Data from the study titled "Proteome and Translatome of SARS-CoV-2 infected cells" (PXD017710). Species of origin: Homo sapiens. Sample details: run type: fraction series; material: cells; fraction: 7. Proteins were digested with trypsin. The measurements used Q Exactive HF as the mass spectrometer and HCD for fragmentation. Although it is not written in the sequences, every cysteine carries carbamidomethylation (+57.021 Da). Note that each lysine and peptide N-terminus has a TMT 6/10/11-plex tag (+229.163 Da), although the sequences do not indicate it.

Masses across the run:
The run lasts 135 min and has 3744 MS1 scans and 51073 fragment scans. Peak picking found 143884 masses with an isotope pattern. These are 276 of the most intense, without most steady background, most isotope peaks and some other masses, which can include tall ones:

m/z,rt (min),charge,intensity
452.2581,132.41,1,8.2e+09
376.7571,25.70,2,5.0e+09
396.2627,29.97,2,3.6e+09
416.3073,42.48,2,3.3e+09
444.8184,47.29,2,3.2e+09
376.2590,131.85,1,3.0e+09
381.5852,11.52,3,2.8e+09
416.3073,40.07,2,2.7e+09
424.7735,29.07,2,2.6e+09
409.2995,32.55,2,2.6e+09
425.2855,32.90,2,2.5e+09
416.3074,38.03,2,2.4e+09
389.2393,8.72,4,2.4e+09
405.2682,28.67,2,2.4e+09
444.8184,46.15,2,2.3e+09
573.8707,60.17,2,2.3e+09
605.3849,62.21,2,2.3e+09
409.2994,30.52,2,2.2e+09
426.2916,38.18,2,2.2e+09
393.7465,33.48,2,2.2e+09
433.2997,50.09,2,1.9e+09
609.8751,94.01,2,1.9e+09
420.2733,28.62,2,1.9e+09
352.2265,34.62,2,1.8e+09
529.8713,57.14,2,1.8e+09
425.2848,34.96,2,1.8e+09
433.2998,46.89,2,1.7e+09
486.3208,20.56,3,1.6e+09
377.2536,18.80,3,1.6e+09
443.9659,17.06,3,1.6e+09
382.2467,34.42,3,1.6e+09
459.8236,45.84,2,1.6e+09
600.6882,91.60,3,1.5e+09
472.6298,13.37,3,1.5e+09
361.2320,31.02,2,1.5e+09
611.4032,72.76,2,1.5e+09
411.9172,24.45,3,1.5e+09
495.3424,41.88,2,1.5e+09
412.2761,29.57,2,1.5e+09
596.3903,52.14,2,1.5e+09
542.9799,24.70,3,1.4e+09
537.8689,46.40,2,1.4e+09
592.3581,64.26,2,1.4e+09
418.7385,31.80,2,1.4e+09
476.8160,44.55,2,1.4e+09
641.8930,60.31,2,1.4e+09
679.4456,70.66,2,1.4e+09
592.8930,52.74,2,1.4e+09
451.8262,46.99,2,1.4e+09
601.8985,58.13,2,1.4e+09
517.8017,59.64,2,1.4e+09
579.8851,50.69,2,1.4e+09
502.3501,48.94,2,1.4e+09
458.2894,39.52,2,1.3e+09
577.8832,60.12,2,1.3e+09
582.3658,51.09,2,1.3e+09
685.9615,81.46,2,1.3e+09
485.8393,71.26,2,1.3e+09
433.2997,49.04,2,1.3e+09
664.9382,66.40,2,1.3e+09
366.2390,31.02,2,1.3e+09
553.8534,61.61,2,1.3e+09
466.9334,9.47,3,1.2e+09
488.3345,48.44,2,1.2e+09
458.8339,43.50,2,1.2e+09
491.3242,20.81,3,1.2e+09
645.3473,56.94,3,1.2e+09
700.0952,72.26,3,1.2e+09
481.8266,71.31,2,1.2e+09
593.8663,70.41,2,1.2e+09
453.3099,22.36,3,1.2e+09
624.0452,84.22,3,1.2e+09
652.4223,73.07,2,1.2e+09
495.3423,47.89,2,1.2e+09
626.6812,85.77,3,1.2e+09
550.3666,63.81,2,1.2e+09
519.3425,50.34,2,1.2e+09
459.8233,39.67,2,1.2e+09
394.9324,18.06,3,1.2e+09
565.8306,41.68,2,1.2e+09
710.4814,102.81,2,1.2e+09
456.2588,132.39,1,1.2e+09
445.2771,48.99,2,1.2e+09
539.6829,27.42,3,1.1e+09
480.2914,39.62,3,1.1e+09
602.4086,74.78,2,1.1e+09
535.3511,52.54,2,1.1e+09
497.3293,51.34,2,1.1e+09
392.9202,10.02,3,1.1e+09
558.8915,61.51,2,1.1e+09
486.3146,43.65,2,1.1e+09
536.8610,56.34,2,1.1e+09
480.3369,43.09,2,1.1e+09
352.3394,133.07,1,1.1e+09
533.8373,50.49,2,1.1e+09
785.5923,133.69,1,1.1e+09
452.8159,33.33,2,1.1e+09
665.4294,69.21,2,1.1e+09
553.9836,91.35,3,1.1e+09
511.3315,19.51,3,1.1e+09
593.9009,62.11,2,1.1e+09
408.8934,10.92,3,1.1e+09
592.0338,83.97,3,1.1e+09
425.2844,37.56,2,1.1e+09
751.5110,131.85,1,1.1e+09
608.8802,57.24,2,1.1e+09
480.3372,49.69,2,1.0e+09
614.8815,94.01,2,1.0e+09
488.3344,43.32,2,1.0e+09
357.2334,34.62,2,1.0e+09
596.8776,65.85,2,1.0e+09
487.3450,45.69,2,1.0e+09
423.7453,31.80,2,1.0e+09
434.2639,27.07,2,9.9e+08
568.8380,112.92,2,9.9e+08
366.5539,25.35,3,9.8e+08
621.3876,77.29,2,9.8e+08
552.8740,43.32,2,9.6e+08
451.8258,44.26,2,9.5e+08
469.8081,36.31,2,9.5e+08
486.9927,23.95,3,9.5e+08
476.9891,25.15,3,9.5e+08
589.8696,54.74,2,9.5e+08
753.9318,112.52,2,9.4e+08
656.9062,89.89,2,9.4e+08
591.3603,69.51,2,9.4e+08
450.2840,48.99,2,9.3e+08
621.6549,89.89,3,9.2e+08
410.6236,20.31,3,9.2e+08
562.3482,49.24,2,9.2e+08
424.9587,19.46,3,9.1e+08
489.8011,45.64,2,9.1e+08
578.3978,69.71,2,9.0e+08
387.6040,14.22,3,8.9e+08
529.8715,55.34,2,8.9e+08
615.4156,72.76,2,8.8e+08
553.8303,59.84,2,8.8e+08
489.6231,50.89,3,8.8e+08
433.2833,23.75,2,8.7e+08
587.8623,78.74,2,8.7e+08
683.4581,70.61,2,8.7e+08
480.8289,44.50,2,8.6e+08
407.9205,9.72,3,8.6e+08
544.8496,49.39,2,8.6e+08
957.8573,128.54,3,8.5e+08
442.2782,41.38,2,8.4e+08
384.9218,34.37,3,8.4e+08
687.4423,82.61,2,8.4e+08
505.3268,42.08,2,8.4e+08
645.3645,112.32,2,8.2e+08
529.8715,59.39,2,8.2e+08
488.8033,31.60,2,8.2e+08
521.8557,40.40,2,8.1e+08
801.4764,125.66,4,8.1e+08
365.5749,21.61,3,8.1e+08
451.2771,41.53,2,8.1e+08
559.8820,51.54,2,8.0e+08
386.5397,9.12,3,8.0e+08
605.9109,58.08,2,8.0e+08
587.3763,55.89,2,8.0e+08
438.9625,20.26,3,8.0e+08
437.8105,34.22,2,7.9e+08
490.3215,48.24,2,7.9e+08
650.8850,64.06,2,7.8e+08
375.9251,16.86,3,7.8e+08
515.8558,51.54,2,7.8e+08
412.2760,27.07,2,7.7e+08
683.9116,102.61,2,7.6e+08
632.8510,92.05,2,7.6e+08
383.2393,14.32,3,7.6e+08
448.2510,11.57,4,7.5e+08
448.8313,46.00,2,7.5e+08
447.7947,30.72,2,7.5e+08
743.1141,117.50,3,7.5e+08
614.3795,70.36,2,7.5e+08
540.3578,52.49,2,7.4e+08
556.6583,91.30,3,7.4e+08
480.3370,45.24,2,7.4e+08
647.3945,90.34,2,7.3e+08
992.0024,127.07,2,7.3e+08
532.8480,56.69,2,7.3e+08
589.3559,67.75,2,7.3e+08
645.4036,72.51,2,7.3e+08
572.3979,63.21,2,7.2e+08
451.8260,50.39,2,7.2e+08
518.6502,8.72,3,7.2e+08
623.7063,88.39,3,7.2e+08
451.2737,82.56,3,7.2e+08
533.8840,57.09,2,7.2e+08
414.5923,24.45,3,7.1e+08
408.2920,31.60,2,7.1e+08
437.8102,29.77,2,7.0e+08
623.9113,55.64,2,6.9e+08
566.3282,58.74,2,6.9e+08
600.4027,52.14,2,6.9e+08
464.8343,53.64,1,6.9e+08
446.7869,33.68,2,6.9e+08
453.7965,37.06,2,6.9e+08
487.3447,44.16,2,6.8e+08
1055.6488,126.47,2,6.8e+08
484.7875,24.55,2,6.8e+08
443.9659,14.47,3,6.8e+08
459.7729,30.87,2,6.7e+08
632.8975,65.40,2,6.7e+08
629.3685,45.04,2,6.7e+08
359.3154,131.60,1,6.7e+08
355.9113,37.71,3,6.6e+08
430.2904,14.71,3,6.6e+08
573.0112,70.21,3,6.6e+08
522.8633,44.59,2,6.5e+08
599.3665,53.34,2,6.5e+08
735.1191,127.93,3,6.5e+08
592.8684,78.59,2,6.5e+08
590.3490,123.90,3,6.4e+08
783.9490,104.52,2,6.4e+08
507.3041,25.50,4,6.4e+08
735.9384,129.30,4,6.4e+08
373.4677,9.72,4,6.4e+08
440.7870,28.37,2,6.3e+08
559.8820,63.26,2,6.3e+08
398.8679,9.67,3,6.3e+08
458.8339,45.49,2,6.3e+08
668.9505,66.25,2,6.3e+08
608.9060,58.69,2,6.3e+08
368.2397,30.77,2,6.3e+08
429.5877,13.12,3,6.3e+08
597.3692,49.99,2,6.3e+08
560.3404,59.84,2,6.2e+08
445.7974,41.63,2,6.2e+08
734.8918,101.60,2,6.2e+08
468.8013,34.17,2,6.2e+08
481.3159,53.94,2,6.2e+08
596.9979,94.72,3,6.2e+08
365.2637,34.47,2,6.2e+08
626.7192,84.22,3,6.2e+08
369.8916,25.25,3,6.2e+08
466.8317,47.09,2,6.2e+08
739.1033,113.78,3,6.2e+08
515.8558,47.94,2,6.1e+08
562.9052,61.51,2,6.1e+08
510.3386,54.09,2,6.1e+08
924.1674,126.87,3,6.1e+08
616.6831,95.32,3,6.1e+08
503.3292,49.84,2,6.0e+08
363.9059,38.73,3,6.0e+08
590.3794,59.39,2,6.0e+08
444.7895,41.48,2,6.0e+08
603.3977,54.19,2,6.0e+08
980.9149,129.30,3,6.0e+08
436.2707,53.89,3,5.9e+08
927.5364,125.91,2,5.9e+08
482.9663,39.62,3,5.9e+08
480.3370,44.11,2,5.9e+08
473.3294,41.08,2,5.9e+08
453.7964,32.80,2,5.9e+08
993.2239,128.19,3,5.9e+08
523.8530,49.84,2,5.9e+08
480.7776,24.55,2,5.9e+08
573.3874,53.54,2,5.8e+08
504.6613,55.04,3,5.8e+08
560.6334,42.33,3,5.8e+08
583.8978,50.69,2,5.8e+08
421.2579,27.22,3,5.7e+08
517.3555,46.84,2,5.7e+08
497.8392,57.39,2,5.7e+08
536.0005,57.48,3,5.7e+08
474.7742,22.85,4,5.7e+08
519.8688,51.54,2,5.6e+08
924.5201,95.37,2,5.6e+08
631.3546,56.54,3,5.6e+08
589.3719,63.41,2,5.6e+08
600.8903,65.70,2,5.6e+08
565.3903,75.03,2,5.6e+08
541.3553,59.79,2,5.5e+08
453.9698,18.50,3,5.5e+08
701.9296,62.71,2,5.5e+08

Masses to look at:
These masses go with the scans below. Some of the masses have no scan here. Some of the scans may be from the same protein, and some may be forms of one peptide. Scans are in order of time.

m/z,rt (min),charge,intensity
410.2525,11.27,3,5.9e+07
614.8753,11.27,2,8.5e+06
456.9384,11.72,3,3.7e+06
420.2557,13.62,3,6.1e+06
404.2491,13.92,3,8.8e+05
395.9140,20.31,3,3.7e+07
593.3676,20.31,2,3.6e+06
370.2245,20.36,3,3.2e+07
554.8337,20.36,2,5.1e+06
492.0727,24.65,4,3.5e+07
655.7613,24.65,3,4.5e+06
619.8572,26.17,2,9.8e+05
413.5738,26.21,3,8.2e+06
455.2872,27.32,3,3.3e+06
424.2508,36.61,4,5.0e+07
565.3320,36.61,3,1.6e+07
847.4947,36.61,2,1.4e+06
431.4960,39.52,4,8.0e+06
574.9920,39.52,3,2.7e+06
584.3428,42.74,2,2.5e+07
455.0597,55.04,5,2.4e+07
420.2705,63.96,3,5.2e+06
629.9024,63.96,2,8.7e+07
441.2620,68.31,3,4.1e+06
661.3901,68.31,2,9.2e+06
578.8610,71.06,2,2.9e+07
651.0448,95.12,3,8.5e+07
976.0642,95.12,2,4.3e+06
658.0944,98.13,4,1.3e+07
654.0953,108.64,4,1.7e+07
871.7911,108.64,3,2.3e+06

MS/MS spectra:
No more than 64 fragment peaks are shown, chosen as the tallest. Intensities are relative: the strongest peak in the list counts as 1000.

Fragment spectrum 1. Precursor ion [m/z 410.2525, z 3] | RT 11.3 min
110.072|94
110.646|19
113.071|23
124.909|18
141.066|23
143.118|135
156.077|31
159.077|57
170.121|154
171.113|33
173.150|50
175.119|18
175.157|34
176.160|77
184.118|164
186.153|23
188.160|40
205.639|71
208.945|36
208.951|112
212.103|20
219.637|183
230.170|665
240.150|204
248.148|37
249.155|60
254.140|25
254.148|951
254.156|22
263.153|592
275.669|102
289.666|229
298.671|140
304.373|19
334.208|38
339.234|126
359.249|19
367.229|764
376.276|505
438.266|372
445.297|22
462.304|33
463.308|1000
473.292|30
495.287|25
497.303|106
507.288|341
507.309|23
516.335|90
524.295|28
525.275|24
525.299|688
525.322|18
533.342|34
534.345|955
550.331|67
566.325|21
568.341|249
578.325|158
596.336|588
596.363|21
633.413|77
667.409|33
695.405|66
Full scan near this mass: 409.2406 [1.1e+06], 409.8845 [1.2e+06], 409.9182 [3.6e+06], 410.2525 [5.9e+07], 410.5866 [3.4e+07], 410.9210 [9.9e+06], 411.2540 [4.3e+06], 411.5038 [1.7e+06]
Hits: {"HASAVASK": "99%"}
Protein: FMR1-interacting protein NUFIP2 (NUFIP2, Q7Z417)
Matched peaks: 376.28 is y1; 463.31 is y2; 534.35 is y3; 633.41 is y4; 367.23 is b1; 184.12 is b1^2; 438.27 is b2; 219.64 is b2^2; 525.30 is b3; 263.15 is b3^2; 596.34 is b4; 298.67 is b4^2; 695.41 is b5; 359.25 is y1-NH3; 445.30 is y2-H2O; 516.34 is y3-H2O; 507.29 is b3-H2O; 254.15 is b3-H2O^2; 578.33 is b4-H2O; 289.67 is b4-H2O^2; 339.23 is a1; 497.30 is a3; 568.34 is a4; 667.41 is a5; 141.07 is internal AS-H2O; 143.12 is internal AV-CO; 159.08 is internal AS; 171.11 is internal AV; 110.07 is immonium H; 230.17 is whole tag

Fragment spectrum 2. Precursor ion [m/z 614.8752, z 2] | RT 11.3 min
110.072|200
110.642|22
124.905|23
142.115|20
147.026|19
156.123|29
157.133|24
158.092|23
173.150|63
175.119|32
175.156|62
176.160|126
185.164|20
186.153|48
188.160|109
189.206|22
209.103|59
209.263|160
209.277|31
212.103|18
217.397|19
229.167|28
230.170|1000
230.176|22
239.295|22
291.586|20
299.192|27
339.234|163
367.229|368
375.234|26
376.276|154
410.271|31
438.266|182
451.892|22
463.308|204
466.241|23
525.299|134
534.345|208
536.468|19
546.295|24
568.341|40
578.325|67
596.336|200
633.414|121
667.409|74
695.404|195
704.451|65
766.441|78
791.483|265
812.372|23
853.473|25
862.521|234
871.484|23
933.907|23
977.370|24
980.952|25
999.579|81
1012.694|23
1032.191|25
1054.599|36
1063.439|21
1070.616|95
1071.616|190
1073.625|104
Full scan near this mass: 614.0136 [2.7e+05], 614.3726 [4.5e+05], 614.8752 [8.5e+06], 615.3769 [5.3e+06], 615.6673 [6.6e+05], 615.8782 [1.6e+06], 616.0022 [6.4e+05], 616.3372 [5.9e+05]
Same neutral mass as scan 1, in a different charge state and at about the same time. The peaks in common include scan 1's b2, b3, b4, b5, y1, y2, y3 and y4.
Hits: {"HASAVASK": "99%"}
Protein: FMR1-interacting protein NUFIP2 (NUFIP2, Q7Z417)
Matched peaks: 376.28 is y1; 463.31 is y2; 534.35 is y3; 633.41 is y4; 704.45 is y5; 791.48 is y6; 862.52 is y7; 367.23 is b1; 438.27 is b2; 525.30 is b3; 596.34 is b4; 695.40 is b5; 766.44 is b6; 853.47 is b7; 578.33 is b4-H2O; 339.23 is a1; 410.27 is a2; 568.34 is a4; 667.41 is a5; 110.07 is immonium H; 230.17 is whole tag

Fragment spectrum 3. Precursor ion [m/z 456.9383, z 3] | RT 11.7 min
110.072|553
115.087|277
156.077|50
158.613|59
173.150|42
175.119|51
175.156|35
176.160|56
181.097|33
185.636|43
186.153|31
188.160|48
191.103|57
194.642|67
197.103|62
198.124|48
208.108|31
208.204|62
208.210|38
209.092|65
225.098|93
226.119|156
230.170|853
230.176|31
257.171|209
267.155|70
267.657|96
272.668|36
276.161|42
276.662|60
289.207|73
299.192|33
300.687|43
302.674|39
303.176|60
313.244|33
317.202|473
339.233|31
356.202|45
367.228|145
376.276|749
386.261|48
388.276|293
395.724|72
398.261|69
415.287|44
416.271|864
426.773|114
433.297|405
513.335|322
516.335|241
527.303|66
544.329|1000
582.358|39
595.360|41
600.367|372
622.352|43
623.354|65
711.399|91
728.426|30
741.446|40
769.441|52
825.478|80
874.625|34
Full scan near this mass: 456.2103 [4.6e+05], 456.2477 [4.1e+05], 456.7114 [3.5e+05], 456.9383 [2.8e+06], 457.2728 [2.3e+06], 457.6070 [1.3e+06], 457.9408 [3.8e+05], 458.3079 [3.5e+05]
Hits: {"SVQPQSHK": "99%"}
Protein: La-related protein 1 (LARP1, Q6PKG0)
Matched peaks: 376.28 is y1; 513.34 is y2; 257.17 is y2^2; 600.37 is y3; 300.69 is y3^2; 728.43 is y4; 825.48 is y5; 317.20 is b1; 416.27 is b2; 544.33 is b3; 769.44 is b5; 582.36 is y3-H2O; 711.40 is y4-NH3; 356.20 is y4-NH3^2; 398.26 is b2-H2O; 527.30 is b3-NH3; 289.21 is a1; 388.28 is a2; 516.34 is a3; 741.45 is a5; 197.10 is internal SH-CO; 198.12 is internal QP-CO; 225.10 is internal SH; 226.12 is internal QP; 110.07 is immonium H; 230.17 is whole tag

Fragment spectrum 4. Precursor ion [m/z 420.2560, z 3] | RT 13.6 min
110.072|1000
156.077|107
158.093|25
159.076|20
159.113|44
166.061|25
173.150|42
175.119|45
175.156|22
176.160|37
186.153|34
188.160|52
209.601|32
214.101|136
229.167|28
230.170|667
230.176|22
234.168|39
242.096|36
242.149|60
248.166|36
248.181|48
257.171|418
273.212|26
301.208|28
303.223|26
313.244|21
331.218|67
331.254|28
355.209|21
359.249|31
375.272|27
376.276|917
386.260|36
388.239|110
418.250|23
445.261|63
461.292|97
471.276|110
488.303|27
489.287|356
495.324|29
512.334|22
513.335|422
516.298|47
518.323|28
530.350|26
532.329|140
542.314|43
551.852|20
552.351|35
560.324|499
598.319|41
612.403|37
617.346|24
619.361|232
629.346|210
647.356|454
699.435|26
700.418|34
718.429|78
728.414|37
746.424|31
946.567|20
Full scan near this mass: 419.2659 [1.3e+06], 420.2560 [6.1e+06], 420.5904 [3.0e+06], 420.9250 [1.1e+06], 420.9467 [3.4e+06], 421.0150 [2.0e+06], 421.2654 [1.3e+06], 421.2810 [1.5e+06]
Hits: {"TGTASVHK": "99%"}
Protein: Mediator of RNA polymerase II transcription subunit 14 (MED14, O60244)
Matched peaks: 376.28 is y1; 513.34 is y2; 257.17 is y2^2; 612.40 is y3; 699.44 is y4; 331.22 is b1; 388.24 is b2; 489.29 is b3; 560.32 is b4; 647.36 is b5; 746.42 is b6; 359.25 is y1-NH3; 495.32 is y2-H2O; 471.28 is b3-H2O; 542.31 is b4-H2O; 629.35 is b5-H2O; 728.41 is b6-H2O; 303.22 is a1; 461.29 is a3; 532.33 is a4; 619.36 is a5; 718.43 is a6; 159.08 is internal GT; 110.07 is immonium H; 230.17 is whole tag

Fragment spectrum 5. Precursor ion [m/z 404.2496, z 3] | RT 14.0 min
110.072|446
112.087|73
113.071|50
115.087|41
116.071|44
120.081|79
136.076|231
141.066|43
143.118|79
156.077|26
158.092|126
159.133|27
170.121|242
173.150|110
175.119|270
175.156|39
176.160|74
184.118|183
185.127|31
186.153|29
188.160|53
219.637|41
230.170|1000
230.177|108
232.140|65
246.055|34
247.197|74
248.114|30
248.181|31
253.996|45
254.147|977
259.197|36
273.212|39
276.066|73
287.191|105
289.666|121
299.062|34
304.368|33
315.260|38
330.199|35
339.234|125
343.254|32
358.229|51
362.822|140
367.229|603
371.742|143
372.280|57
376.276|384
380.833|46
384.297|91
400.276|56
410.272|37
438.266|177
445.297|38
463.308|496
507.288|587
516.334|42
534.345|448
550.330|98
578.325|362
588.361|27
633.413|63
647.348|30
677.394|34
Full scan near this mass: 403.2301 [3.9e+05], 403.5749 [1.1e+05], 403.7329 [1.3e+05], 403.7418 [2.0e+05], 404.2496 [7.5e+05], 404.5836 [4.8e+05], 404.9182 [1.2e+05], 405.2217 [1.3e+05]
Compared with scan 1, the neutral mass is about 18.01 Da lighter. Recurring here: that scan's b1, b1^2, b2, b2^2, y1, y2, y3 and y4. Shifted by that mass, divided by the ion's charge: scan 1's b3 to 507.29, b3^2 to 254.15, b4 to 578.33, b4^2 to 289.67, b5 to 677.39.
Hits: {"HAS[-18.0106]AVASK": "90%"}
Protein: FMR1-interacting protein NUFIP2 (NUFIP2, Q7Z417)
Matched peaks: 376.28 is y1; 463.31 is y2; 534.35 is y3; 633.41 is y4; 367.23 is b1; 184.12 is b1^2; 438.27 is b2; 219.64 is b2^2; 507.29 is b3; 254.15 is b3^2; 578.33 is b4; 289.67 is b4^2; 677.39 is b5; 445.30 is y2-H2O; 516.33 is y3-H2O; 330.20 is b5-H2O^2; 339.23 is a1; 410.27 is a2; 550.33 is a4; 113.07 is internal AS[-18.0106]-CO; 141.07 is internal AS[-18.0106]; 110.07 is immonium H; 230.17 is whole tag

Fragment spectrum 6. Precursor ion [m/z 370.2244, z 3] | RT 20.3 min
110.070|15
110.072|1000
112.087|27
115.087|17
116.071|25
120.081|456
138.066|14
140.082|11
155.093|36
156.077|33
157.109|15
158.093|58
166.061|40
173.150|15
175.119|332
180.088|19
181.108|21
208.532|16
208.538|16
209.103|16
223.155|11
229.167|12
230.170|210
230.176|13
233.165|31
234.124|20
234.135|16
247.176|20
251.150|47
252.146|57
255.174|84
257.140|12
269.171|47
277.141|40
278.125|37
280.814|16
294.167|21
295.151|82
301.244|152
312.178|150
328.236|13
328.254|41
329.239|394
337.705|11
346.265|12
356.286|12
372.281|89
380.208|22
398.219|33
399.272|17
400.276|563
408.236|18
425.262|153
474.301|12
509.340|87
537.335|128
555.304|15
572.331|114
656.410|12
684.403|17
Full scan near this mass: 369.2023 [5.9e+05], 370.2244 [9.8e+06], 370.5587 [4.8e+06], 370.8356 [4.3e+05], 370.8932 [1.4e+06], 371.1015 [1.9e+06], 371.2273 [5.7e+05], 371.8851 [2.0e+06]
Hits: {"VAHFIHR": "99%"}
Protein: Serine hydroxymethyltransferase, cytosolic (SHMT1, P34896)
Matched peaks: 175.12 is y1; 312.18 is y2; 425.26 is y3; 572.33 is y4; 329.24 is b1; 400.28 is b2; 537.34 is b3; 269.17 is b3^2; 684.40 is b4; 157.11 is y1-H2O; 158.09 is y1-NH3; 294.17 is y2-H2O; 295.15 is y2-NH3; 408.24 is y3-NH3; 555.30 is y4-NH3; 301.24 is a1; 372.28 is a2; 509.34 is a3; 656.41 is a4; 181.11 is internal AH-CO; 209.10 is internal AH; 223.16 is internal IH-CO; 251.15 is internal IH; 398.22 is internal HFI; 110.07 is immonium H; 112.09 is immonium R-NH3; 120.08 is immonium F; 230.17 is whole tag

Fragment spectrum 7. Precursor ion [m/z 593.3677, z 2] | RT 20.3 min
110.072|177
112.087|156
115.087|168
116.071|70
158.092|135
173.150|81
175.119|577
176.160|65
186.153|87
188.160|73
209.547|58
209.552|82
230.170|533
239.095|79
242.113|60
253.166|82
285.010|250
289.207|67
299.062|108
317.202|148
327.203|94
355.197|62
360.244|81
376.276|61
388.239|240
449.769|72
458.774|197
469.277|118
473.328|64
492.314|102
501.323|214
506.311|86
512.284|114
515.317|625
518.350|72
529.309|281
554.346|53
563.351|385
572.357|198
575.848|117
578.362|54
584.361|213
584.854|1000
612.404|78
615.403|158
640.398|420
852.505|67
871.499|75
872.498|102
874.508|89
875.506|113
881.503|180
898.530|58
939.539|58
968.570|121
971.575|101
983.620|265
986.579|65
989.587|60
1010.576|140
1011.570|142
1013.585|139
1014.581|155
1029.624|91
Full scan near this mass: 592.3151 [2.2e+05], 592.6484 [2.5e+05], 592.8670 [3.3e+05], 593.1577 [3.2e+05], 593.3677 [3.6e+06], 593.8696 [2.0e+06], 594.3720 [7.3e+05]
Hits: {"SALRPSGLR": "95%"}
Protein: Serine hydroxymethyltransferase, cytosolic (SHMT1, P34896)
Matched peaks: 175.12 is y1; 529.31 is y5; 317.20 is b1; 388.24 is b2; 501.32 is b3; 898.53 is b7; 449.77 is b7^2; 506.31 is b8^2; 158.09 is y1-NH3; 512.28 is y5-NH3; 852.51 is y8-NH3; 640.40 is b4-NH3; 881.50 is b7-NH3; 289.21 is a1; 360.24 is a2; 473.33 is a3; 584.36 is prec-H2O^2; 584.85 is prec-NH3^2; 242.11 is internal PSG; 355.20 is internal PSGL; 112.09 is immonium R-NH3; 230.17 is whole tag

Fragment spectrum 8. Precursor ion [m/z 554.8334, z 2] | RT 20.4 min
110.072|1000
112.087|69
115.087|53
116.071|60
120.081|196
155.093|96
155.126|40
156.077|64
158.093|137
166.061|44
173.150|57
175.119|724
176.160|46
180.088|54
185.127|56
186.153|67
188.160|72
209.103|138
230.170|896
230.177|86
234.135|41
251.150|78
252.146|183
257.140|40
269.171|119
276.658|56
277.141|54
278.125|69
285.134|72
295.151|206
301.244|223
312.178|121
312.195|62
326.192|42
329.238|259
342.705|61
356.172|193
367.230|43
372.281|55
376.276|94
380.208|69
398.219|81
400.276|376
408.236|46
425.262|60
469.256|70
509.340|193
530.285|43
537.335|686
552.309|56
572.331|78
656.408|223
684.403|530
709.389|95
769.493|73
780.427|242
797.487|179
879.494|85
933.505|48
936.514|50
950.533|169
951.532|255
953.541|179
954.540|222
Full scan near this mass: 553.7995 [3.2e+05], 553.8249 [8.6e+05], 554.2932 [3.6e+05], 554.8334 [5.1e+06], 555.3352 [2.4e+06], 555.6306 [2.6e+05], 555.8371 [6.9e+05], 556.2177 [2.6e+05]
Same neutral mass as scan 6, at another charge and at about the same time. Recurring here: that scan's b1, b2, b3, b4, y1, y2, y3 and y4.
Hits: {"VAHFIHR": "99%"}
Protein: Serine hydroxymethyltransferase, cytosolic (SHMT1, P34896)
Matched peaks: 175.12 is y1; 312.18 is y2; 425.26 is y3; 572.33 is y4; 709.39 is y5; 780.43 is y6; 329.24 is b1; 400.28 is b2; 537.34 is b3; 684.40 is b4; 342.71 is b4^2; 797.49 is b5; 158.09 is y1-NH3; 295.15 is y2-NH3; 408.24 is y3-NH3; 301.24 is a1; 372.28 is a2; 509.34 is a3; 656.41 is a4; 769.49 is a5; 209.10 is internal AH; 251.15 is internal IH; 257.14 is internal HF-CO; 285.13 is internal HF; 356.17 is internal AHF; 398.22 is internal HFI; 469.26 is internal AHFI; 110.07 is immonium H; 112.09 is immonium R-NH3; 120.08 is immonium F; 230.17 is whole tag

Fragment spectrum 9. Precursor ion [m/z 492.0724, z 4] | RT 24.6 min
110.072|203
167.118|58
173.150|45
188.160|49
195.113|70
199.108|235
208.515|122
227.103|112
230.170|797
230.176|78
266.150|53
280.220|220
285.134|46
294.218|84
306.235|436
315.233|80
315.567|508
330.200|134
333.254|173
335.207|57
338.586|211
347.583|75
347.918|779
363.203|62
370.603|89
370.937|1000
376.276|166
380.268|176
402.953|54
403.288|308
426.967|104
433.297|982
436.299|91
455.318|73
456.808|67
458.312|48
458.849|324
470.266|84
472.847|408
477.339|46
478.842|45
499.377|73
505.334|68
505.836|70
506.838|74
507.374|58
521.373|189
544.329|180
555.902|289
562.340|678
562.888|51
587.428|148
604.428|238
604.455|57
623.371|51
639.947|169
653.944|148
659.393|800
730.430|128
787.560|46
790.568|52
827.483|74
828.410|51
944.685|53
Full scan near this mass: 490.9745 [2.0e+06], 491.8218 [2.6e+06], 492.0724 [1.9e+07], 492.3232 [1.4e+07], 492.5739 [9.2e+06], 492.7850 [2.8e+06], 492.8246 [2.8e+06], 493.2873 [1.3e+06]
Hits: {"KKPPPAPEGK": "99%"}
Protein: La-related protein 1 (LARP1, Q6PKG0)
Matched peaks: 376.28 is y1; 433.30 is y2; 562.34 is y3; 659.39 is y4; 330.20 is y4^2; 730.43 is y5; 827.48 is y6; 587.43 is b1; 294.22 is b1^2; 944.69 is b2; 472.85 is b2^2; 315.57 is b2^3; 521.37 is b3^2; 347.92 is b3^3; 380.27 is b4^3; 653.94 is b6^2; 436.30 is b6^3; 544.33 is y3-H2O; 167.12 is internal PP-CO; 195.11 is internal PP; 199.11 is internal PE-CO; 227.10 is internal PE; 266.15 is internal PPA; 363.20 is internal PPPA; 455.32 is internal KP; 230.17 is whole tag

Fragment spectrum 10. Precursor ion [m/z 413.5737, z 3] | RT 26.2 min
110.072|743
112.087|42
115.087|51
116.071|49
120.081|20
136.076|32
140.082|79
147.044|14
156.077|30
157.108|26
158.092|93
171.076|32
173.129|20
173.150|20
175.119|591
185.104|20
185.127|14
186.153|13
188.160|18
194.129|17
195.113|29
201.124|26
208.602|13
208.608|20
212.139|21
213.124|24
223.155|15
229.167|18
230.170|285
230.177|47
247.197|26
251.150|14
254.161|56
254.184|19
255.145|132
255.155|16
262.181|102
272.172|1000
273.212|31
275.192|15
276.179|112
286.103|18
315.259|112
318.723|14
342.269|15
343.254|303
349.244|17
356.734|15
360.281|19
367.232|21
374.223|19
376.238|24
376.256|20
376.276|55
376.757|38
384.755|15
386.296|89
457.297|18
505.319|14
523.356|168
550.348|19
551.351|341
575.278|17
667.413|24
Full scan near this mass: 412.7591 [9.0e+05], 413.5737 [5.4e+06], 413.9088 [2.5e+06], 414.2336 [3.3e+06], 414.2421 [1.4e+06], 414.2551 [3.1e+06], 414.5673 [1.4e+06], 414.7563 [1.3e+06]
Hits: {"LAHISTDPR": "95%"}
Protein: ATP-dependent RNA helicase DHX30 (DHX30, Q7L2E3)
Matched peaks: 175.12 is y1; 272.17 is y2; 575.28 is y5; 343.25 is b1; 551.35 is b3; 276.18 is b3^2; 376.24 is b5^2; 157.11 is y1-H2O; 158.09 is y1-NH3; 254.16 is y2-H2O; 255.15 is y2-NH3; 367.23 is b5-H2O^2; 315.26 is a1; 386.30 is a2; 523.36 is a3; 173.13 is internal IS-CO; 201.12 is internal IS; 223.16 is internal HI-CO; 251.15 is internal HI; 110.07 is immonium H; 112.09 is immonium R-NH3; 230.17 is whole tag

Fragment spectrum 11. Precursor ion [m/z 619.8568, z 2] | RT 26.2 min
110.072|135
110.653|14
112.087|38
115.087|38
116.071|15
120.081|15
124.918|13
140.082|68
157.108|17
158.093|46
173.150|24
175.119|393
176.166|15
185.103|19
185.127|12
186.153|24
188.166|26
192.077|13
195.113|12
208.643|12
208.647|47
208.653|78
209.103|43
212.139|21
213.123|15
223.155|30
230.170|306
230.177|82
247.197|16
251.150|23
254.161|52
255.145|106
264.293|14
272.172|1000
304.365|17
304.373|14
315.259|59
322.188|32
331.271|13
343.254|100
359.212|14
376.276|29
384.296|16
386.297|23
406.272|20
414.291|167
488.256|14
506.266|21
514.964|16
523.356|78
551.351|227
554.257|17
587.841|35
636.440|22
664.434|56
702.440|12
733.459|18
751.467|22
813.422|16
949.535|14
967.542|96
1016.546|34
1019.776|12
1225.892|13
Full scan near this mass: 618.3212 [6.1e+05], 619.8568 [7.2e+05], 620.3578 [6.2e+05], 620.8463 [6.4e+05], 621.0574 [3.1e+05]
Same neutral mass as scan 10, in a different charge state and at about the same time. Shared peaks include that scan's b1, b3, y1 and y2.
Hits: {"LAHISTDPR": "99%"}
Protein: ATP-dependent RNA helicase DHX30 (DHX30, Q7L2E3)
Matched peaks: 175.12 is y1; 272.17 is y2; 343.25 is b1; 414.29 is b2; 551.35 is b3; 664.43 is b4; 751.47 is b5; 967.54 is b7; 157.11 is y1-H2O; 158.09 is y1-NH3; 254.16 is y2-H2O; 255.15 is y2-NH3; 733.46 is b5-H2O; 949.54 is b7-H2O; 315.26 is a1; 386.30 is a2; 523.36 is a3; 636.44 is a4; 209.10 is internal AH; 223.16 is internal HI-CO; 251.15 is internal HI; 322.19 is internal AHI; 110.07 is immonium H; 112.09 is immonium R-NH3; 230.17 is whole tag

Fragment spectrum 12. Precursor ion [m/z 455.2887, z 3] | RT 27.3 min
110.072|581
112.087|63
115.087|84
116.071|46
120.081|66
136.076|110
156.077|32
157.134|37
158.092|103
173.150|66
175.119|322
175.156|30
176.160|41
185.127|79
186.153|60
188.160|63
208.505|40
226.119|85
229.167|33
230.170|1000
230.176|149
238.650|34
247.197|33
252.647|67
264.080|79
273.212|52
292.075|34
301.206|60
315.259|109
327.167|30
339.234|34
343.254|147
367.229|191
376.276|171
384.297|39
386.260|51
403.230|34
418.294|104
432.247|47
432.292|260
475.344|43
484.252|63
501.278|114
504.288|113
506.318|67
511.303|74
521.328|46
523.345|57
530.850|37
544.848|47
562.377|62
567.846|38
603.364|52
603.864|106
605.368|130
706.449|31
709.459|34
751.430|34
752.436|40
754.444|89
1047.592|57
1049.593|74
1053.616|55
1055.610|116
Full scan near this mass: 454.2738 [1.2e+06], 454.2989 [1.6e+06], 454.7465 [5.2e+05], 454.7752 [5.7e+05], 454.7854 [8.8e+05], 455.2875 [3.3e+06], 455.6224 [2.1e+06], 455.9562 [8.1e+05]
Hits: {"IYKPQTR": "70%", "another sequence or form": "30%"}
Protein: DNA fragmentation factor subunit beta (DFFB, O76075), if the peptide is right
Matched peaks: 175.12 is y1; 501.28 is y4; 511.30 is y6^2; 343.25 is b1; 506.32 is b2; 432.29 is b3^2; 544.85 is b5^2; 158.09 is y1-NH3; 484.25 is y4-NH3; 315.26 is a1; 327.17 is internal PQT; 112.09 is immonium R-NH3; 136.08 is immonium Y; 230.17 is whole tag

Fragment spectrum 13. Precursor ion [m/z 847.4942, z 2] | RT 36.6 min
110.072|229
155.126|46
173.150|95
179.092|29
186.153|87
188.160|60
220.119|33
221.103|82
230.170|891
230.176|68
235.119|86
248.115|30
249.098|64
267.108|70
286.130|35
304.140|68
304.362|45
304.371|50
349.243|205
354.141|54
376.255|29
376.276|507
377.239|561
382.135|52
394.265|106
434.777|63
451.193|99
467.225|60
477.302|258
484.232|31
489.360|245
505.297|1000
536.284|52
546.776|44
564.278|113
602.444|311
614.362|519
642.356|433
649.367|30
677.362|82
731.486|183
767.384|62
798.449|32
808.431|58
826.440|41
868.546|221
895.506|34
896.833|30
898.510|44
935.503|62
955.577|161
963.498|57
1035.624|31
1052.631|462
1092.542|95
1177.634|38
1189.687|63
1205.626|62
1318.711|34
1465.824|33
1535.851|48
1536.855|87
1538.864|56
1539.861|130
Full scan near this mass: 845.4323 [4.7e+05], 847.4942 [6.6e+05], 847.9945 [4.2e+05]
Hits: {"FQHPSHELLK": "99%"}
Protein: La-related protein 1 (LARP1, Q6PKG0) (or a close relative)
Matched peaks: 376.28 is y1; 489.36 is y2; 602.44 is y3; 731.49 is y4; 868.55 is y5; 434.78 is y5^2; 955.58 is y6; 1052.63 is y7; 1189.69 is y8; 377.24 is b1; 505.30 is b2; 642.36 is b3; 826.44 is b5; 963.50 is b6; 1092.54 is b7; 546.78 is b7^2; 1205.63 is b8; 1318.71 is b9; 808.43 is b5-H2O; 349.24 is a1; 477.30 is a2; 614.36 is a3; 798.45 is a5; 935.50 is a6; 1177.63 is a8; 235.12 is internal HP; 249.10 is internal HE-H2O; 267.11 is internal HE; 354.14 is internal SHE; 451.19 is internal PSHE; 467.23 is internal SHEL; 564.28 is internal PSHEL; 677.36 is internal PSHELL; 110.07 is immonium H; 230.17 is whole tag

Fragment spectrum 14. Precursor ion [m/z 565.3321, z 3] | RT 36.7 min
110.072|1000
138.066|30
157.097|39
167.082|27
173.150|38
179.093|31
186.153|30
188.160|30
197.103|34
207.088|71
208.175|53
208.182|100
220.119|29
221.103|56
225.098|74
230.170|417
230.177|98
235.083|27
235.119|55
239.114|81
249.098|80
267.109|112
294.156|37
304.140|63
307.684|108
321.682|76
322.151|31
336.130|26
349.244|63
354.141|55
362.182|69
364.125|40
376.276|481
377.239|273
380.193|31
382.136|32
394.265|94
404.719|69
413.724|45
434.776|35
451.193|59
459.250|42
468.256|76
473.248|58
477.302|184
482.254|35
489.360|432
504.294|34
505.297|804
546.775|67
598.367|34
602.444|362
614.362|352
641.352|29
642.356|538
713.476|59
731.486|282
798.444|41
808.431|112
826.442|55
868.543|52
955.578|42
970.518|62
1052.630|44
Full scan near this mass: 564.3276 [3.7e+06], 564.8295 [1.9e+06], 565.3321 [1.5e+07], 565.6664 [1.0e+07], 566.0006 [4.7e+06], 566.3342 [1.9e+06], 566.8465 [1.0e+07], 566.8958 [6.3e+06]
The same neutral mass as scan 13, in a different charge state and at about the same time. Recurring here: that scan's y1, y2, y3, y4, y5, y5^2, y6 and y7.
Hits: {"FQHPSHELLK": "99%"}
Protein: La-related protein 1 (LARP1, Q6PKG0) (or a close relative)
Matched peaks: 376.28 is y1; 489.36 is y2; 602.44 is y3; 731.49 is y4; 868.54 is y5; 434.78 is y5^2; 955.58 is y6; 1052.63 is y7; 377.24 is b1; 505.30 is b2; 642.36 is b3; 321.68 is b3^2; 826.44 is b5; 413.72 is b5^2; 482.25 is b6^2; 546.78 is b7^2; 713.48 is y4-H2O; 808.43 is b5-H2O; 404.72 is b5-H2O^2; 473.25 is b6-H2O^2; 349.24 is a1; 477.30 is a2; 614.36 is a3; 798.44 is a5; 197.10 is internal SH-CO; 207.09 is internal SH-H2O; 225.10 is internal SH; 235.12 is internal HP; 239.11 is internal HE-CO; 249.10 is internal HE-H2O; 267.11 is internal HE; 304.14 is internal HPS-H2O; 322.15 is internal HPS; 336.13 is internal SHE-H2O; 354.14 is internal SHE; 362.18 is internal HEL-H2O; 380.19 is internal HEL; 451.19 is internal PSHE; 110.07 is immonium H; 230.17 is whole tag

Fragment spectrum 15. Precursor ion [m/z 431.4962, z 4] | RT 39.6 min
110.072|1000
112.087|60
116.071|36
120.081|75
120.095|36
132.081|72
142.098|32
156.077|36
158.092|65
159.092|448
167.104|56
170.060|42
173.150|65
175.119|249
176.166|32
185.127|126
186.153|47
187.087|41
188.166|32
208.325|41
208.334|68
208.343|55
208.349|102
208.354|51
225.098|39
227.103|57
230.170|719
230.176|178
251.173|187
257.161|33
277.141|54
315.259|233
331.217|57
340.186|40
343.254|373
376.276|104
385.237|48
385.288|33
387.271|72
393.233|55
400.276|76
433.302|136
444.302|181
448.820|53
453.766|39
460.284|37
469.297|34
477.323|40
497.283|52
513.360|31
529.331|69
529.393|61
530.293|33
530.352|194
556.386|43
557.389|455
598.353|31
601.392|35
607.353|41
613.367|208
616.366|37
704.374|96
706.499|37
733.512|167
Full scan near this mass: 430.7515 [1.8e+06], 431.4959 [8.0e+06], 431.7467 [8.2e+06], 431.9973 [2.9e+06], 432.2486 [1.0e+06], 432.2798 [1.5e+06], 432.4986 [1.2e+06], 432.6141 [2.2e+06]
Hits: {"LWSNSHRPELVR": "99%"}
Protein: Aldo-keto reductase family 1 member C2 (AKR1C2, P52895)
Matched peaks: 175.12 is y1; 387.27 is y3; 613.37 is y5; 385.24 is y6^2; 257.16 is y6^3; 453.77 is y7^2; 497.28 is y8^2; 343.25 is b1; 529.33 is b2; 616.37 is b3; 158.09 is y1-NH3; 598.35 is b3-H2O; 315.26 is a1; 225.10 is internal SH; 227.10 is internal PE; 340.19 is internal PEL; 110.07 is immonium H; 112.09 is immonium R-NH3; 159.09 is immonium W; 230.17 is whole tag

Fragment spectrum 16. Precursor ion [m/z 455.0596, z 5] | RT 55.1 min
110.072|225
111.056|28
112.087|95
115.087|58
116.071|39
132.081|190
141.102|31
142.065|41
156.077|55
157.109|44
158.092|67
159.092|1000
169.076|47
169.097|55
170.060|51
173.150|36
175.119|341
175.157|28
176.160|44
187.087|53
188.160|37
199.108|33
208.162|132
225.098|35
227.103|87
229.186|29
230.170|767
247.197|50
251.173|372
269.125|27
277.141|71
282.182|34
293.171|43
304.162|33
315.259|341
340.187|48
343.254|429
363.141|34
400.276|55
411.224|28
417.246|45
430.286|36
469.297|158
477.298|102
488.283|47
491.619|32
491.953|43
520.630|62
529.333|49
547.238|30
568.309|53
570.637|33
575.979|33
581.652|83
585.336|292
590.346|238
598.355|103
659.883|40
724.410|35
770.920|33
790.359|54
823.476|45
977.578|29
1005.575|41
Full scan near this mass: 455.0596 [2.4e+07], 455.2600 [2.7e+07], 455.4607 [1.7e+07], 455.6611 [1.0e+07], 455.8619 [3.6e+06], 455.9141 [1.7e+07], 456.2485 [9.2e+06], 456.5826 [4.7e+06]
Relative to scan 15, this peptide measures about 548.31 Da heavier. Shared peaks include scan 15's b1, b2 and y1.
Hits: {"LWS[-18.0106]NSHRPELVRPALER": "60%", "LWSNS[-18.0106]HRPELVRPALER": "25%"}
The peaks do not settle the modification site.
Protein: Aldo-keto reductase family 1 member C2 (AKR1C2, P52895)
Matched peaks under the best match: 175.12 is y1; 304.16 is y2; 417.25 is y3; 488.28 is y4; 585.34 is y5; 293.17 is y5^2; 477.30 is y8^2; 590.35 is y10^2; 491.62 is y12^3; 520.63 is y13^3; 581.65 is y15^3; 343.25 is b1; 529.33 is b2; 598.36 is b3; 157.11 is y1-H2O; 158.09 is y1-NH3; 568.31 is y5-NH3; 724.41 is y6-NH3; 823.48 is y7-NH3; 659.88 is y11-NH3^2; 315.26 is a1; 141.10 is internal PA-CO; 169.10 is internal PA; 199.11 is internal PE-CO; 225.10 is internal SH; 227.10 is internal PE; 282.18 is internal PAL; 340.19 is internal PEL; 411.22 is internal PALE; 110.07 is immonium H; 112.09 is immonium R-NH3; 159.09 is immonium W; 230.17 is whole tag; 491.95 is y12^3 iso1

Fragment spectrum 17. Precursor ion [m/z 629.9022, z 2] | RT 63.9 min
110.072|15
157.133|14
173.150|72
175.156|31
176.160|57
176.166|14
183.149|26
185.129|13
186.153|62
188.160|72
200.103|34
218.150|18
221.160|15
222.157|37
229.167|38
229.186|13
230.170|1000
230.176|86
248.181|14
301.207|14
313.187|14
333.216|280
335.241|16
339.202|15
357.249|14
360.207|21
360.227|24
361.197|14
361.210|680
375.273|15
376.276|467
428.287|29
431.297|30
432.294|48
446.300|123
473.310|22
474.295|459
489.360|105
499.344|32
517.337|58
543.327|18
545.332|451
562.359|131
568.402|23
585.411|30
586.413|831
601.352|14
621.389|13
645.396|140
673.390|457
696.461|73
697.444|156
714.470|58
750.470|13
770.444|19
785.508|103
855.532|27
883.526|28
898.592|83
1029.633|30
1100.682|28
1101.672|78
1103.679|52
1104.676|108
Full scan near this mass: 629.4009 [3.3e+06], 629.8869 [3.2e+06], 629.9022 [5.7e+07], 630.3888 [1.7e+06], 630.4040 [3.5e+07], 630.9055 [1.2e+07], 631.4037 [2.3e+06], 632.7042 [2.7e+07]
Hits: {"MLAQPLK": "99%"}
Protein: Serine hydroxymethyltransferase, cytosolic (SHMT1, P34896)
Matched peaks: 376.28 is y1; 489.36 is y2; 586.41 is y3; 714.47 is y4; 785.51 is y5; 898.59 is y6; 361.21 is b1; 474.30 is b2; 545.33 is b3; 673.39 is b4; 770.44 is b5; 883.53 is b6; 568.40 is y3-H2O; 696.46 is y4-H2O; 697.44 is y4-NH3; 333.22 is a1; 446.30 is a2; 517.34 is a3; 645.40 is a4; 855.53 is a6; 621.39 is prec-NH3^2; 157.13 is internal LA-CO; 185.13 is internal LA; 200.10 is internal AQ; 313.19 is internal LAQ; 339.20 is internal QPL; 230.17 is whole tag

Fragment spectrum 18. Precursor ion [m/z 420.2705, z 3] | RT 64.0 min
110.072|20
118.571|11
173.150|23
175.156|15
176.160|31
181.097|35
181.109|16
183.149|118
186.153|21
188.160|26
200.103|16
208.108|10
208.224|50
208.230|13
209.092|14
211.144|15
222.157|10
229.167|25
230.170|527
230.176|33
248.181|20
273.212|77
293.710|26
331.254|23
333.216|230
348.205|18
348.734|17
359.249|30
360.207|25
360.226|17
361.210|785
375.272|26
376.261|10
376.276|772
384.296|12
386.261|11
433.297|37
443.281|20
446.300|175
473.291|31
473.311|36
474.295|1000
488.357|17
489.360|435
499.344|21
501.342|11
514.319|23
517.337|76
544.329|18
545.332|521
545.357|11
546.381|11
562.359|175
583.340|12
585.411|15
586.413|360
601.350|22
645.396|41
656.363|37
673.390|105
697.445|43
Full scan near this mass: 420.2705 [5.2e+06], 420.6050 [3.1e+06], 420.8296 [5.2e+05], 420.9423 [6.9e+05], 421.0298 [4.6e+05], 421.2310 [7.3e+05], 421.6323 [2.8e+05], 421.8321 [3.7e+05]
Same neutral mass as scan 17, at another charge and at about the same time. The peaks in common include scan 17's b1, b2, b3, b4, y1, y2 and y3.
Hits: {"MLAQPLK": "99%"}
Protein: Serine hydroxymethyltransferase, cytosolic (SHMT1, P34896)
Matched peaks: 376.28 is y1; 489.36 is y2; 586.41 is y3; 293.71 is y3^2; 361.21 is b1; 474.30 is b2; 545.33 is b3; 673.39 is b4; 359.25 is y1-NH3; 697.45 is y4-NH3; 656.36 is b4-NH3; 333.22 is a1; 446.30 is a2; 517.34 is a3; 645.40 is a4; 183.15 is internal PL-CO; 200.10 is internal AQ; 211.14 is internal PL; 230.17 is whole tag

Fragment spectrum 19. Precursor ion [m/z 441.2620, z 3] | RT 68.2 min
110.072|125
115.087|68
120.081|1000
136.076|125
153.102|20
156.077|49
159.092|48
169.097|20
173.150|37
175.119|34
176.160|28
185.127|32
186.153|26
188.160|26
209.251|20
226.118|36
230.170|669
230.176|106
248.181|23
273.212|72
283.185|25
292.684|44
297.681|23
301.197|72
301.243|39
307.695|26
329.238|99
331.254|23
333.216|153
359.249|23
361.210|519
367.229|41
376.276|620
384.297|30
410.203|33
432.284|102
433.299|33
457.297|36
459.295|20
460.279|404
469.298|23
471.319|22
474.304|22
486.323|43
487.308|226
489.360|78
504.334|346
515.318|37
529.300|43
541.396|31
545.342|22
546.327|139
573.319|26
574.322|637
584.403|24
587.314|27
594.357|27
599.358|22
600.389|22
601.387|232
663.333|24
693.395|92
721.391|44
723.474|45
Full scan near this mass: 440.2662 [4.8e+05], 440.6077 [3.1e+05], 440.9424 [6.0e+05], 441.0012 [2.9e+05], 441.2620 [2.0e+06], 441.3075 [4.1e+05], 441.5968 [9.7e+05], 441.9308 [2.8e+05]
Hits: {"MVNFPQK": "99%"}
Protein: Protein YIPF3 (YIPF3, Q9GZM5)
Matched peaks: 376.28 is y1; 504.33 is y2; 601.39 is y3; 301.20 is y3^2; 361.21 is b1; 460.28 is b2; 574.32 is b3; 721.39 is b4; 359.25 is y1-NH3; 486.32 is y2-H2O; 487.31 is y2-NH3; 292.68 is y3-NH3^2; 333.22 is a1; 432.28 is a2; 546.33 is a3; 693.40 is a4; 226.12 is internal PQ; 120.08 is immonium F; 230.17 is whole tag

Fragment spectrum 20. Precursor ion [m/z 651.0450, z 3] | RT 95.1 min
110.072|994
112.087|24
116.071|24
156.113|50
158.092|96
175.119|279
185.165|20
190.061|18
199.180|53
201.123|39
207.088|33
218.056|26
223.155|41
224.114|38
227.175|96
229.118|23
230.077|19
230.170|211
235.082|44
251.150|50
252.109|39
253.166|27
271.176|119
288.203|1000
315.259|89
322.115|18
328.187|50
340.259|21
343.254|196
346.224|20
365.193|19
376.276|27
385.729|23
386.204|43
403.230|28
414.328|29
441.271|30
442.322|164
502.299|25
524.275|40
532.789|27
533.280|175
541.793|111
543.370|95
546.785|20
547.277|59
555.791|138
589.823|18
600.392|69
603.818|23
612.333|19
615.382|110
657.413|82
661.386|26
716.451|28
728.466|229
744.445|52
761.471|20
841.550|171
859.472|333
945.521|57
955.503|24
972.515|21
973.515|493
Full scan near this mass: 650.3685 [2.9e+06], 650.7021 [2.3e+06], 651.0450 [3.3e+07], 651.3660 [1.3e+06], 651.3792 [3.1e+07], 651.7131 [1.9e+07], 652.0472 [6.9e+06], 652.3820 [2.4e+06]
Hits: {"IVTGGSDNHLILVDLR": "99%"}
Protein: Serine hydroxymethyltransferase, cytosolic (SHMT1, P34896)
Matched peaks: 175.12 is y1; 288.20 is y2; 403.23 is y3; 502.30 is y4; 615.38 is y5; 728.47 is y6; 841.55 is y7; 343.25 is b1; 442.32 is b2; 543.37 is b3; 600.39 is b4; 657.41 is b5; 744.45 is b6; 859.47 is b7; 973.52 is b8; 555.79 is b9^2; 612.33 is b10^2; 158.09 is y1-NH3; 271.18 is y2-NH3; 386.20 is y3-NH3; 955.50 is b8-H2O; 546.79 is b9-H2O^2; 547.28 is b9-NH3^2; 603.82 is b10-NH3^2; 315.26 is a1; 414.33 is a2; 716.45 is a6; 945.52 is a8; 199.18 is internal LI-CO; 201.12 is internal VT; 223.16 is internal HL-CO; 224.11 is internal NH-CO; 227.18 is internal LI; 229.12 is internal DL; 230.08 is internal DN; 251.15 is internal HL; 252.11 is internal NH; 328.19 is internal LVD; 340.26 is internal LIL; 365.19 is internal NHL; 441.27 is internal ILVD; 110.07 is immonium H; 112.09 is immonium R-NH3; 230.17 is whole tag

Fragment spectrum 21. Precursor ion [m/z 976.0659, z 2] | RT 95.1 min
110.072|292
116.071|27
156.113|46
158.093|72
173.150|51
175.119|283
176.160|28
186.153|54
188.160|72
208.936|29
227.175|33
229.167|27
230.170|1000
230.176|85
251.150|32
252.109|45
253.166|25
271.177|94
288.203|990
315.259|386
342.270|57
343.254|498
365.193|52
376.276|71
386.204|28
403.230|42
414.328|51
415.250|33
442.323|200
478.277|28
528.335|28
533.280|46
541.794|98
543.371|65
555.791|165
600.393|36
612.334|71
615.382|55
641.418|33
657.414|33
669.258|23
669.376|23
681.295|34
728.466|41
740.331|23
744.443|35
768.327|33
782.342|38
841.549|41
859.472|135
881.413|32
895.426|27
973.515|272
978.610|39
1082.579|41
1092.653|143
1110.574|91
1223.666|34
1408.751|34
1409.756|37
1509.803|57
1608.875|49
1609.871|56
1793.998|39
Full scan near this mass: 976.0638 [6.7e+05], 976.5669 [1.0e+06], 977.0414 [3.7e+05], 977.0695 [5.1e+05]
Same neutral mass as scan 20, in a different charge state and at about the same time. The peaks in common include that scan's b9^2, b10^2, y1, y2, y3, y5, y6 and y7.
Hits: {"IVTGGSDNHLILVDLR": "99%"}
Protein: Serine hydroxymethyltransferase, cytosolic (SHMT1, P34896)
Matched peaks: 175.12 is y1; 288.20 is y2; 403.23 is y3; 615.38 is y5; 728.47 is y6; 841.55 is y7; 978.61 is y8; 1092.65 is y9; 1408.75 is y13; 1509.80 is y14; 1608.88 is y15; 343.25 is b1; 442.32 is b2; 543.37 is b3; 600.39 is b4; 657.41 is b5; 744.44 is b6; 859.47 is b7; 973.52 is b8; 1110.57 is b9; 555.79 is b9^2; 1223.67 is b10; 612.33 is b10^2; 158.09 is y1-NH3; 271.18 is y2-NH3; 386.20 is y3-NH3; 315.26 is a1; 414.33 is a2; 1082.58 is a9; 227.18 is internal LI; 251.15 is internal HL; 252.11 is internal NH; 365.19 is internal NHL; 478.28 is internal NHLI; 110.07 is immonium H; 230.17 is whole tag; 1409.76 is y13 iso1; 1609.87 is y15 iso1

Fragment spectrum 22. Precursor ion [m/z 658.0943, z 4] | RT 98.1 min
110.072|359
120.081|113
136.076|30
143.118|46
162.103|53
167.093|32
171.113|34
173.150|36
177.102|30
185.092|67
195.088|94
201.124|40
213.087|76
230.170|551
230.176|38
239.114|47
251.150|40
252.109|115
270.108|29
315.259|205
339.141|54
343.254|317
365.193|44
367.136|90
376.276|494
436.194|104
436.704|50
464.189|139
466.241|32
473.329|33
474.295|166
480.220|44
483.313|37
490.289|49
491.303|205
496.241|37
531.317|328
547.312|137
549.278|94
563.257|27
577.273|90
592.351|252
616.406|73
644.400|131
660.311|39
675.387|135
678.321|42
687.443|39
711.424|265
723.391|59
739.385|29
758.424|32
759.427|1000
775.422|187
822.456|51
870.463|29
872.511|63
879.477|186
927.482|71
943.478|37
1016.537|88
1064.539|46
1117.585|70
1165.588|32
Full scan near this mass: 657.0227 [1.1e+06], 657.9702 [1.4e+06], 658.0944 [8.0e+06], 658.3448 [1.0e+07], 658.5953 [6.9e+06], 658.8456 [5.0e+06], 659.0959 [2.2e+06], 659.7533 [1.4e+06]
Hits: {"IMGLDLPDGGH[+15.9949]LTHGFMTDK": "40%", "IMGLDLP[+15.9949]DGGHLTHGFMTDK": "30%", "IMGLDLPDGGHLTHGFM[+15.9949]TDK": "25%"}
The peaks do not settle the modification site.
Protein: Serine hydroxymethyltransferase, cytosolic (SHMT1, P34896)
Matched peaks under the best match: 376.28 is y1; 491.30 is y2; 592.35 is y3; 723.39 is y4; 870.46 is y5; 927.48 is y6; 1064.54 is y7; 1165.59 is y8; 343.25 is b1; 474.30 is b2; 531.32 is b3; 644.40 is b4; 759.43 is b5; 872.51 is b6; 315.26 is a1; 616.41 is a4; 143.12 is internal GL-CO; 167.09 is internal HG-CO; 171.11 is internal GL; 185.09 is internal PD-CO; 195.09 is internal HG; 213.09 is internal PD; 239.11 is internal TH; 270.11 is internal PDG; 110.07 is immonium H; 120.08 is immonium F; 230.17 is whole tag

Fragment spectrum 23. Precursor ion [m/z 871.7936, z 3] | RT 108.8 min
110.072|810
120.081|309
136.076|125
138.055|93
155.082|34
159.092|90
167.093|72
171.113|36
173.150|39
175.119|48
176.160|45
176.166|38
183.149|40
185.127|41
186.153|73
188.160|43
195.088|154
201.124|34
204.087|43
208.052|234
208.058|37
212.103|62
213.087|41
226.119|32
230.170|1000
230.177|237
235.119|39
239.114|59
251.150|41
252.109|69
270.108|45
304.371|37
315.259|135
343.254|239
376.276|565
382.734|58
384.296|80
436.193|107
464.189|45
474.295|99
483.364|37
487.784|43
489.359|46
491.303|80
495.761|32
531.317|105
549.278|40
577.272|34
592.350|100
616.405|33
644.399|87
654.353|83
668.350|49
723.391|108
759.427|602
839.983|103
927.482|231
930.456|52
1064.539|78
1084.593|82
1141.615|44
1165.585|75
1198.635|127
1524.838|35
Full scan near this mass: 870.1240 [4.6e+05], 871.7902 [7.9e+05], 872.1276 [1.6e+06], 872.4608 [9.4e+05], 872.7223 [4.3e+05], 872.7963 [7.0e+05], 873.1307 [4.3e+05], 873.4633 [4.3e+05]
Hits: {"IMGLDLPDGGHLTHGFMTDK": "99%"}
Protein: Serine hydroxymethyltransferase, cytosolic (SHMT1, P34896)
Matched peaks: 376.28 is y1; 491.30 is y2; 592.35 is y3; 723.39 is y4; 927.48 is y6; 1064.54 is y7; 1165.59 is y8; 343.25 is b1; 474.30 is b2; 531.32 is b3; 644.40 is b4; 759.43 is b5; 1084.59 is b8; 1141.62 is b9; 1198.64 is b10; 668.35 is b11^2; 315.26 is a1; 616.41 is a4; 167.09 is internal GH-CO; 171.11 is internal GL; 195.09 is internal GH; 213.09 is internal PD; 239.11 is internal TH; 251.15 is internal HL; 252.11 is internal GGH; 270.11 is internal PDG; 464.19 is internal PDGGH; 577.27 is internal PDGGHL; 110.07 is immonium H; 120.08 is immonium F; 230.17 is whole tag

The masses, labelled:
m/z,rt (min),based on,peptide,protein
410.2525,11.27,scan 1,HASAVASK,NUFIP2
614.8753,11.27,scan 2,HASAVASK,NUFIP2
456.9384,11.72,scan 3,SVQPQSHK,LARP1
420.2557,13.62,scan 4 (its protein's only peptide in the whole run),TGTASVHK,MED14 (rests on one peptide)
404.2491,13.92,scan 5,HAS[-18.0106]AVASK,NUFIP2
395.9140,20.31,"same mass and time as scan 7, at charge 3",SALRPSGLR,SHMT1
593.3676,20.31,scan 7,SALRPSGLR,SHMT1
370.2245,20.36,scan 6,VAHFIHR,SHMT1
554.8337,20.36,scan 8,VAHFIHR,SHMT1
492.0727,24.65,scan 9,KKPPPAPEGK,LARP1
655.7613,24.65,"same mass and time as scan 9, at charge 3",KKPPPAPEGK,LARP1
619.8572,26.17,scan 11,LAHISTDPR,DHX30
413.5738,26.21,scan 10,LAHISTDPR,DHX30
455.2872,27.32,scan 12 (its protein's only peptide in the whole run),IYKPQTR (uncertain),"DFFB, if the peptide is right (rests on one peptide)"
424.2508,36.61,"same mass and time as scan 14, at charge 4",FQHPSHELLK,LARP1 (or a close relative)
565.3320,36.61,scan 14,FQHPSHELLK,LARP1 (or a close relative)
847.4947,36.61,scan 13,FQHPSHELLK,LARP1 (or a close relative)
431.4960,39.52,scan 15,LWSNSHRPELVR,AKR1C2
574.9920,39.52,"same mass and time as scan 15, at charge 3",LWSNSHRPELVR,AKR1C2
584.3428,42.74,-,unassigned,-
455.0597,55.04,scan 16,LWS[-18.0106]NSHRPELVRPALER (site uncertain),AKR1C2
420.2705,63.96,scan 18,MLAQPLK,SHMT1
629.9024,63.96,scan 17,MLAQPLK,SHMT1
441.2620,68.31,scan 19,MVNFPQK,YIPF3
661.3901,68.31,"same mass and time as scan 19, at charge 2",MVNFPQK,YIPF3
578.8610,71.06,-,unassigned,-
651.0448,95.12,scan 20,IVTGGSDNHLILVDLR,SHMT1
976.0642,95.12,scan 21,IVTGGSDNHLILVDLR,SHMT1
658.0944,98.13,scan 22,IMGLDLPDGGH[+15.9949]LTHGFMTDK (site uncertain),SHMT1
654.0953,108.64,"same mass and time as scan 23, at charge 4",IMGLDLPDGGHLTHGFMTDK,SHMT1
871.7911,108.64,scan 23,IMGLDLPDGGHLTHGFMTDK,SHMT1

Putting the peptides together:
- Scans 3, 9, 13 and 14: 3 peptides of La-related protein 1 (LARP1, Q6PKG0). These scans cover residues 27-36, 186-193 and 872-881 of its 1096 residues. 1 of the peptides could also come from a close relative.
- Scans 6, 7, 8, 17, 18, 20, 21, 22 and 23: 5 peptides of Serine hydroxymethyltransferase, cytosolic (SHMT1, P34896). These scans cover residues 21-27, 138-157, 349-364, 394-402 and 421-427 of its 483 residues.
- Scans 15 and 16: 2 peptides of Aldo-keto reductase family 1 member C2 (AKR1C2, P52895). These scans cover residues 85-101 of its 323 residues.